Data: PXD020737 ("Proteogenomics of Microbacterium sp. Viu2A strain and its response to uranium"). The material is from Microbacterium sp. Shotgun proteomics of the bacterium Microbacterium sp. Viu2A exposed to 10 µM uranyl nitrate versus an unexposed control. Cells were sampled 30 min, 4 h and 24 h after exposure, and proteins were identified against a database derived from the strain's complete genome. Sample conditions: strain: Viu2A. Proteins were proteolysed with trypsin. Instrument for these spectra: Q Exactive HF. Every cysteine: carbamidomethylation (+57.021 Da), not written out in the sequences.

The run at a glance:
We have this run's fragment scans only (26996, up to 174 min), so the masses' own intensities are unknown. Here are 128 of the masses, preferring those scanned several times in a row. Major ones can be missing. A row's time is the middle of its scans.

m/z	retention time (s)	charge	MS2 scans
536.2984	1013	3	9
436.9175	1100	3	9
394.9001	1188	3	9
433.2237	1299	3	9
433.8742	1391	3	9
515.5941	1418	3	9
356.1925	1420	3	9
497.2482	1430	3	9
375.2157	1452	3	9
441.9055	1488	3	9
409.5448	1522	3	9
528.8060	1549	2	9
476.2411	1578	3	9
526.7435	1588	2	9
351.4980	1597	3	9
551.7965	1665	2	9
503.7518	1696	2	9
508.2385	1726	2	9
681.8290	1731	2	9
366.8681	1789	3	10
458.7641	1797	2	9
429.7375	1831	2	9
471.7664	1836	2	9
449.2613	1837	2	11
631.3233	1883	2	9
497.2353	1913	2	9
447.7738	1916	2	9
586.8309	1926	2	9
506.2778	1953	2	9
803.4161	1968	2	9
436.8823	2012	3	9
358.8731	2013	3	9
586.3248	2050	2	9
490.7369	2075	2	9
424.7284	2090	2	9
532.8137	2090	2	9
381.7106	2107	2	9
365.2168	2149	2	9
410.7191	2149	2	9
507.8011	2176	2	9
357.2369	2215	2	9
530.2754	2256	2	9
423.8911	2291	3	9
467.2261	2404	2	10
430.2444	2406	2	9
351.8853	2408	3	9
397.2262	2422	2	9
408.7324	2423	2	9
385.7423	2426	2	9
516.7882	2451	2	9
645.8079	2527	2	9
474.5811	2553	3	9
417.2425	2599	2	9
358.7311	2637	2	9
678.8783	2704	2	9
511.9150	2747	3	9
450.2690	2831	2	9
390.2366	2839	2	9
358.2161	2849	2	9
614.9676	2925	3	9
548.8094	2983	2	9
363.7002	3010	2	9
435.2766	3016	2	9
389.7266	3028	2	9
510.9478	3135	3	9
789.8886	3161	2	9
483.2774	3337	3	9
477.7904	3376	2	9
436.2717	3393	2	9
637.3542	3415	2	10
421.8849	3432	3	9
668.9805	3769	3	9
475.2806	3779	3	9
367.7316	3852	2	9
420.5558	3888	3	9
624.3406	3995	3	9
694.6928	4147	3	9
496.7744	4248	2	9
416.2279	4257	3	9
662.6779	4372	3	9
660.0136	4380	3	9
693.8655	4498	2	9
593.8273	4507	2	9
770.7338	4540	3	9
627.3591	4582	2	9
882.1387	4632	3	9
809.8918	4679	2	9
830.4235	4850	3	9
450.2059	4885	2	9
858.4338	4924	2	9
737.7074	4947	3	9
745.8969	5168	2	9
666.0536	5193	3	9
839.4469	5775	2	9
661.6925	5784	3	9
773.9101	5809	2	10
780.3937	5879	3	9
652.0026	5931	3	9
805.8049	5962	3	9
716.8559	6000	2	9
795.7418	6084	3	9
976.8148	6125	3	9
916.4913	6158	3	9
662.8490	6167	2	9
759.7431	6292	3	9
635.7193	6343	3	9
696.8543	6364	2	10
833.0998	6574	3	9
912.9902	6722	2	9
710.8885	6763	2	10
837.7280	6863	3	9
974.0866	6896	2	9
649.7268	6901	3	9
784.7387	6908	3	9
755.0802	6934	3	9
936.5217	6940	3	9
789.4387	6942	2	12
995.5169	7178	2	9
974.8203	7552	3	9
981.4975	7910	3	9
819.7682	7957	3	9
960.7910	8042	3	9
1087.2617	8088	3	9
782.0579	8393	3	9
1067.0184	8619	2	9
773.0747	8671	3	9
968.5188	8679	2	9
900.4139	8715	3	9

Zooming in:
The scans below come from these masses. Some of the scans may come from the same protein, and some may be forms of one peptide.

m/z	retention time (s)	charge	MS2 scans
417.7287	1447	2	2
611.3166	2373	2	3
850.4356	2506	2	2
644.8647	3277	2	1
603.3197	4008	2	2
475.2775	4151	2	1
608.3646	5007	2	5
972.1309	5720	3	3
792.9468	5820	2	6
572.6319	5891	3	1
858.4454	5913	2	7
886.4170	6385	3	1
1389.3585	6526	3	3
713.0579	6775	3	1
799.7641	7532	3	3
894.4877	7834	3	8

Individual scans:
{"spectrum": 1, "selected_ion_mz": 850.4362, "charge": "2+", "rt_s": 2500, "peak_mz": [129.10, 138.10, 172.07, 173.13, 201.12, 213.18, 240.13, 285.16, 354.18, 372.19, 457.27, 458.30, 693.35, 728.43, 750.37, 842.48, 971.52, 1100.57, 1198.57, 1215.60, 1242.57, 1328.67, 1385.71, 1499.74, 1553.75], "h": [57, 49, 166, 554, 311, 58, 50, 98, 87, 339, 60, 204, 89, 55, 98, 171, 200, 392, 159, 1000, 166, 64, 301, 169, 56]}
Putative IDs:
- SLNGIDEENNRPTLK, secure
From: 30S ribosomal protein S9 (rpsI, A0ACD4B938, Microbacterium maritypicum)
Peak labels: y1-H2O 129.10; int. NG 172.07; a2 173.13; b2 201.12; int. LNG 285.16; b4-H2O 354.18; b4 372.19; y4 458.30; y12^2 693.35; y6 728.43; y13^2 750.37; y7 842.48; y8 971.52; y9 1100.57; y10-NH3 1198.57; y10 1215.60; b11 1242.57; y11 1328.67; y12 1385.71; y13 1499.74; b14 1553.75

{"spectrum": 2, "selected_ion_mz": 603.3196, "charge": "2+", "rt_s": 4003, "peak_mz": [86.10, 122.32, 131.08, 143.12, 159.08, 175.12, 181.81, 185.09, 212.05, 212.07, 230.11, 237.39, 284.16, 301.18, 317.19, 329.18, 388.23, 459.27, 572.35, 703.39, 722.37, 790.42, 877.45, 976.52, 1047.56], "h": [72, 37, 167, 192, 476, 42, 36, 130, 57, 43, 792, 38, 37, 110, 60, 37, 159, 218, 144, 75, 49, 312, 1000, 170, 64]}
Putative IDs:
- SAAVSSMLAAAAR, secure
From: ATP-binding cassette domain-containing protein (PWF71_15430, A0AAJ6AMQ3, Microbacterium maritypicum)
Peak labels: Imm-L/I 86.10; a2 131.08; b2 159.08; y1 175.12; b3 230.11; y3 317.19; b4 329.18; y4 388.23; y5 459.27; y6 572.35; y7 703.39; y8 790.42; y9 877.45; y10 976.52; y11 1047.56

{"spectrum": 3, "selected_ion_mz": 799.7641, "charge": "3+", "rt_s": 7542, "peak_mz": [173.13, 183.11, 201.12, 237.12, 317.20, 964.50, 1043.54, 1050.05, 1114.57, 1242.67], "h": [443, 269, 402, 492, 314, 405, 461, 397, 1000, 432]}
Putative IDs:
- LSVGIENVDDLKADLDQALAAAR, probable
From: Bifunctional o-acetylhomoserine/o-acetylserine sulfhydrylase (PWF71_10400, A0AAJ5SJU6, Microbacterium maritypicum)
Peak labels: a2 173.13; b2-H2O 183.11; b2 201.12; y3 317.20; y18^2 964.50; y10 1043.54; y11 1114.57; y12 1242.67

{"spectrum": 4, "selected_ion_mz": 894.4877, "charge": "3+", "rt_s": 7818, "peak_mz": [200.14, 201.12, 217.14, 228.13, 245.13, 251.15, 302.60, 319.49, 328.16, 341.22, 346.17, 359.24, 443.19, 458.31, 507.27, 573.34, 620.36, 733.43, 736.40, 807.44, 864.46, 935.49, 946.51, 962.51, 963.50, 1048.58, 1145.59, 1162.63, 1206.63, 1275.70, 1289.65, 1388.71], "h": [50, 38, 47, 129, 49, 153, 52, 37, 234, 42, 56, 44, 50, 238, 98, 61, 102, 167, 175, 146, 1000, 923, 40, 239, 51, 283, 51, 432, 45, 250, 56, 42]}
Putative IDs:
- LHQQLINDPFTVLNLAGAYDVIAR, secure
From: 30S ribosomal protein S9 (rpsI, A0ACD4B938, Microbacterium maritypicum)
Peak labels: int. IN-CO 200.14; int. TV 201.12; int. PF-CO 217.14; int. IN 228.13; int. PF 245.13; b2 251.15; int. PFT-H2O 328.16; int. LIN 341.22; int. PFT 346.17; y3 359.24; y4 458.31; b4 507.27; y5 573.34; b5 620.36; b6 733.43; y6 736.40; y7 807.44; y8 864.46; y9 935.49; b8 962.51; y10 1048.58; y11-NH3 1145.59; y11 1162.63; b10 1206.63; y12 1275.70; b11-H2O 1289.65; b12-H2O 1388.71

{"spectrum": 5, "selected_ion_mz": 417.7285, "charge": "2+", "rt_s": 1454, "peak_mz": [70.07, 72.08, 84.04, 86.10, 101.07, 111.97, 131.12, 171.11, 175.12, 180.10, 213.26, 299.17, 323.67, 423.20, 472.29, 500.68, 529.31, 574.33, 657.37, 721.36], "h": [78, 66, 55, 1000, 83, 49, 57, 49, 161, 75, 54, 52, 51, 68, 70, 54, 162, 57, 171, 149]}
Putative IDs:
- IGQLTM[Oxidation]R, secure
From: Argininosuccinate synthase (argG, A0ACD4B6H0, Microbacterium maritypicum)
Peak labels: Imm-Q-NH3 84.04; Imm-L/I 86.10; Imm-Q 101.07; b2 171.11; y1 175.12; b3 299.17; y5-H2O^2 323.67; y3 423.20; y4-CH4SO 472.29; y6-CH4SO 657.37; y6 721.36

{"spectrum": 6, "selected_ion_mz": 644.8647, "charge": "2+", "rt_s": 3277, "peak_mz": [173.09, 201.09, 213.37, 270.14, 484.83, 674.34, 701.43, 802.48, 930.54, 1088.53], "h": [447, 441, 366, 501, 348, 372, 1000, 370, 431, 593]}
Putative IDs:
- LSSAQTTALLQR, probable
From: DNA helicase RecQ (recQ, A0AAD3ZY72, Microbacterium maritypicum)
Peak labels: int. TA 173.09; b3-H2O 270.14; y6 701.43; y7 802.48; y8 930.54

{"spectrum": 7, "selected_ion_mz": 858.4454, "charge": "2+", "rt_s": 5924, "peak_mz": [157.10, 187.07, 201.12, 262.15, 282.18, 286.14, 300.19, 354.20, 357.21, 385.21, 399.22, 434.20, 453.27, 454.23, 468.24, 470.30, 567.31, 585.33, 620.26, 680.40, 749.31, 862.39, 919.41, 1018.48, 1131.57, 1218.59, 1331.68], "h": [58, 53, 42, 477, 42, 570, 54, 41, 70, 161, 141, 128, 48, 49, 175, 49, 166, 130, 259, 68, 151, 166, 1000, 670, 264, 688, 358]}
Putative IDs:
- VGEVLSLVGLEGEGDSR, secure
From: ATP-binding cassette domain-containing protein (PWF71_15430, A0AAJ6AMQ3, Microbacterium maritypicum)
Peak labels: b2 157.10; int. GE 187.07; int. LS 201.12; y2 262.15; int. VLS-H2O 282.18; b3 286.14; int. VLS 300.19; a4 357.21; b4 385.21; int. GEVL 399.22; y4 434.20; b6-H2O 567.31; b6 585.33; y6 620.26; b7-H2O 680.40; y7 749.31; y8 862.39; y9 919.41; y10 1018.48; y11 1131.57; y12 1218.59; y13 1331.68

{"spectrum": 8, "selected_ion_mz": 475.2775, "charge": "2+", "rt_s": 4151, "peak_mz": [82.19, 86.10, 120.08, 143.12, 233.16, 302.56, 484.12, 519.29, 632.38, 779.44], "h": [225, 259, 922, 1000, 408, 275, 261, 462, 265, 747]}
Putative IDs:
- AVFLSIGSR, probable
From: NAD(P)-dependent alcohol dehydrogenase (F6W70_01735, A0AAD3X2S2, Microbacterium maritypicum)
Peak labels: Imm-L/I 86.10; Imm-F 120.08; a2 143.12; y5 519.29; y6 632.38; y7 779.44

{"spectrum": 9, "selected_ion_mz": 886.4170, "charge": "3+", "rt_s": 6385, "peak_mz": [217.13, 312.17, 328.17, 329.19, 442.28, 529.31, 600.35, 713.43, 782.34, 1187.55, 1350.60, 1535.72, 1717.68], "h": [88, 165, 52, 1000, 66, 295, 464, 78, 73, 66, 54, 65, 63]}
Putative IDs:
- GAVPFTYTGDLGQYDEDDIASIPGR, probable
From: Argininosuccinate synthase (argG, A0ACD4B6H0, Microbacterium maritypicum)
Peak labels: y3-NH3 312.17; y3 329.19; y4 442.28; y5 529.31; y6 600.35; y7 713.43; y11 1187.55; y12 1350.60

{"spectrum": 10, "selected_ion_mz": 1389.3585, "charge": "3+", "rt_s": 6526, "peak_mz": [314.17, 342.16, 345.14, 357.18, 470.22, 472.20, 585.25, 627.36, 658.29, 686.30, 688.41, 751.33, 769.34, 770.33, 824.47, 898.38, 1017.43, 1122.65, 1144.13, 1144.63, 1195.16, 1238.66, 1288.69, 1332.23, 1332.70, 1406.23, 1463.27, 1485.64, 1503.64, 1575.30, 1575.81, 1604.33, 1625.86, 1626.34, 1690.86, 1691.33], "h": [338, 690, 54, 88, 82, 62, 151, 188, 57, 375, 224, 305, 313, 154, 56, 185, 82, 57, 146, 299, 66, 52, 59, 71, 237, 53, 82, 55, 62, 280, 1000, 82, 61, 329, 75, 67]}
Putative IDs:
- [Acetyl]-ADIQDTTETPQNFSTSTPETDVVEAAPRPVLSVPGAAVGR, probable
From: 30S ribosomal protein S9 (rpsI, A0ACD4B938, Microbacterium maritypicum)
Peak labels: a3 314.17; b3 342.16; int. QDT 345.14; int. DIQ 357.18; b4 470.22; int. DIQD 472.20; b5 585.25; y7 627.36; b6 686.30; y14^2 688.41; b7-H2O 769.34; b7-NH3 770.33; b8-H2O 898.38; b9 1017.43; y12 1122.65; y23^2 1144.13; y23^2 iso1 1144.63; y26^2 1288.69; y27^2 1332.23; b13-H2O 1485.64; b13 1503.64; y31^2 1575.30; y31^2 iso1 1575.81; y32^2 1625.86

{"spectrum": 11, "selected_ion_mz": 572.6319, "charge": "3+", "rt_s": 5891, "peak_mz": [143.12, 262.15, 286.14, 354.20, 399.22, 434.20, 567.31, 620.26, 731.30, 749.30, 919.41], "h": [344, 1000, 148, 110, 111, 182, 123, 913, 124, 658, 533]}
The same neutral mass as scan 7, in a different charge state. Recurring here: that scan's b3, y2, y6, y7 and y9.
Putative IDs:
- VGEVLSLVGLEGEGDSR, probable
From: ATP-binding cassette domain-containing protein (PWF71_15430, A0AAJ6AMQ3, Microbacterium maritypicum)
Peak labels: y2 262.15; b3 286.14; int. GEVL 399.22; b6-H2O 567.31; y6 620.26; y7-H2O 731.30; y7 749.30; y9 919.41

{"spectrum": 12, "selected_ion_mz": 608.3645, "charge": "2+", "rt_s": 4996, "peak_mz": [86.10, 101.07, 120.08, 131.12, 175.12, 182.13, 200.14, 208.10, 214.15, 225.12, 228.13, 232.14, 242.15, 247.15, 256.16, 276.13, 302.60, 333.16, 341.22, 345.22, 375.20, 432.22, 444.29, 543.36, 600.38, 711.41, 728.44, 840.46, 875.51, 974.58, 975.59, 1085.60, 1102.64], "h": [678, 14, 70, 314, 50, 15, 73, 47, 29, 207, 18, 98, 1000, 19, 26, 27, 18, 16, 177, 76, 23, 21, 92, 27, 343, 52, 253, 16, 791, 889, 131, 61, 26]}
Putative IDs:
- IQVFQGVVIGR, secure
From: Large ribosomal subunit protein bL19 (rplS, A0A4Y4B2M0, Microbacterium maritypicum)
Peak labels: Imm-L/I 86.10; Imm-Q 101.07; Imm-F 120.08; y1 175.12; int. QV-CO 200.14; a2 214.15; b2-NH3 225.12; int. QV 228.13; y2 232.14; b2 242.15; int. VF 247.15; int. GVV 256.16; int. FQ 276.13; int. FQG 333.16; b3 341.22; y3 345.22; int. QVF 375.20; int. VFQG 432.22; y4 444.29; y5 543.36; y6 600.38; y7-NH3 711.41; y7 728.44; y8 875.51; y9 974.58; y10-NH3 1085.60; y10 1102.64

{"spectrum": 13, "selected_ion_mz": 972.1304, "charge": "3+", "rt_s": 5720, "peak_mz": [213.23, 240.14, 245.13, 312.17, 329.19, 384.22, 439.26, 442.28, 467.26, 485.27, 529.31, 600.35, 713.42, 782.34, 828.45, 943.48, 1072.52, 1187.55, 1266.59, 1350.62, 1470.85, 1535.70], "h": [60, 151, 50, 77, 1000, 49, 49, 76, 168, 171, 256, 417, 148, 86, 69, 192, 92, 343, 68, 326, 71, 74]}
Relative to scan 9, this peptide measures about 257.14 Da heavier. The peaks in common include that scan's y3, y4, y5, y6, y7, y11 and y12.
Putative IDs:
- EKGAVPFTYTGDLGQYDEDDIASIPGR, secure
From: Argininosuccinate synthase (argG, A0ACD4B6H0, Microbacterium maritypicum)
Peak labels: b2-H2O 240.14; y3-NH3 312.17; y3 329.19; y4 442.28; b5-H2O 467.26; b5 485.27; y5 529.31; y6 600.35; y7 713.42; y8 828.45; y9 943.48; y10 1072.52; y11 1187.55; b12 1266.59; y12 1350.62; y14 1535.70

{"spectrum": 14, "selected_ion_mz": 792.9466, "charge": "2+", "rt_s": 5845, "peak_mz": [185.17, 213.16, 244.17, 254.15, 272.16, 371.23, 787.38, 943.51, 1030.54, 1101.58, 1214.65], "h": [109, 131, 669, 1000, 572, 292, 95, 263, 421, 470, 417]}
Putative IDs:
- GTLVLASGIETLADPK, probable
From: ATP-binding cassette domain-containing protein (PWF71_15430, A0AAJ6AMQ3, Microbacterium maritypicum)
Peak labels: int. LV-CO 185.17; int. LV 213.16; y2 244.17; b3-H2O 254.15; b3 272.16; b4 371.23; y9 943.51; y10 1030.54; y11 1101.58; y12 1214.65

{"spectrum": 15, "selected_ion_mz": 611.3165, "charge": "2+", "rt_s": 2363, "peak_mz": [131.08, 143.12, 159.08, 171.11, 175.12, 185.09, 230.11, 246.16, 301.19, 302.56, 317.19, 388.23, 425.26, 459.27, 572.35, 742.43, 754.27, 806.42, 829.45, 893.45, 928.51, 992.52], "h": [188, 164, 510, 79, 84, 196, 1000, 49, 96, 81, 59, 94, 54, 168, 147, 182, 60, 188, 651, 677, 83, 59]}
Relative to scan 2, this peptide measures about 15.99 Da heavier. Shared peaks include that scan's b2, b3, y1, y3, y4, y5 and y6. Shifted by that mass: scan 2's y8 to 806.42, y9 to 893.45, y10 to 992.52.
Putative IDs:
- SAAVSSM[Oxidation]LAAAAR, secure
From: ATP-binding cassette domain-containing protein (PWF71_15430, A0AAJ6AMQ3, Microbacterium maritypicum)
Peak labels: a2 131.08; int. AV-CO 143.12; b2 159.08; int. AV 171.11; y1 175.12; b3 230.11; y2 246.16; y3 317.19; y4 388.23; y5 459.27; y6 572.35; y8 806.42; y9-CH4SO 829.45; y9 893.45; y10-CH4SO 928.51; y10 992.52

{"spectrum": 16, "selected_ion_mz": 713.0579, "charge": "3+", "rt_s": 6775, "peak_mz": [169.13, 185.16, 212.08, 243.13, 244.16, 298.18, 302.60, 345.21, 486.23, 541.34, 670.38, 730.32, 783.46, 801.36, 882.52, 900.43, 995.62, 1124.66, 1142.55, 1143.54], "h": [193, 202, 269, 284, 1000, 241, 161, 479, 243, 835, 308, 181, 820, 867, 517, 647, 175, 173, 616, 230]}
Putative IDs:
- KGDNAPM[Oxidation]AVIELVLEPVTPK, secure
From: Large ribosomal subunit protein bL17 (rplQ, A0A4Y4B5E9, Microbacterium maritypicum)
Peak labels: int. IE 243.13; y2 244.16; int. PVT 298.18; y3 345.21; b5 486.23; y5 541.34; y6 670.38; b7 730.32; y7 783.46; b8 801.36; b9 900.43; y9 995.62; y10 1124.66; b11 1142.55

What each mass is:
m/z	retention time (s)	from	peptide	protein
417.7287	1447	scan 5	IGQLTM[Oxidation]R	argG
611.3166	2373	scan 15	SAAVSSM[Oxidation]LAAAAR	ATP-binding cassette domain-containing protein (A0AAJ6AMQ3)
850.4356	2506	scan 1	SLNGIDEENNRPTLK	rpsI
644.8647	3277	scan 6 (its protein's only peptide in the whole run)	LSSAQTTALLQR	recQ (rests on one peptide)
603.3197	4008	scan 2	SAAVSSMLAAAAR	ATP-binding cassette domain-containing protein (A0AAJ6AMQ3)
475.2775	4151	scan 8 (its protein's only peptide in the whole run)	AVFLSIGSR	NAD(P)-dependent alcohol dehydrogenase (A0AAD3X2S2) (rests on one peptide)
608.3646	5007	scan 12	IQVFQGVVIGR	rplS
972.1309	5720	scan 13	EKGAVPFTYTGDLGQYDEDDIASIPGR	argG
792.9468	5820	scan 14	GTLVLASGIETLADPK	ATP-binding cassette domain-containing protein (A0AAJ6AMQ3)
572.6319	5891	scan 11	VGEVLSLVGLEGEGDSR	ATP-binding cassette domain-containing protein (A0AAJ6AMQ3)
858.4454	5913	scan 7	VGEVLSLVGLEGEGDSR	ATP-binding cassette domain-containing protein (A0AAJ6AMQ3)
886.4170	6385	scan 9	GAVPFTYTGDLGQYDEDDIASIPGR	argG
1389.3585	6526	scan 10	[Acetyl]-ADIQDTTETPQNFSTSTPETDVVEAAPRPVLSVPGAAVGR	rpsI
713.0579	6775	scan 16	KGDNAPM[Oxidation]AVIELVLEPVTPK	rplQ
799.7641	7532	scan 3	LSVGIENVDDLKADLDQALAAAR	Bifunctional o-acetylhomoserine/o-acetylserine sulfhydrylase (A0AAJ5SJU6)
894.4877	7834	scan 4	LHQQLINDPFTVLNLAGAYDVIAR	rpsI

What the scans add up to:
- Scans 1, 4 and 10: 3 peptides of 30S ribosomal protein S9 (rpsI, A0ACD4B938, Microbacterium maritypicum). These scans cover residues 2-41, 73-96 and 116-130 of its 161 residues.
- Scans 2, 7, 11, 14 and 15: 3 peptides of ATP-binding cassette domain-containing protein (PWF71_15430, A0AAJ6AMQ3, Microbacterium maritypicum). These scans cover residues 113-129, 208-223 and 554-566 of its 666 residues.
- Scans 5, 9 and 13: 3 peptides of Argininosuccinate synthase (argG, A0ACD4B6H0, Microbacterium maritypicum). These scans cover residues 33-59 and 403-409 of its 481 residues.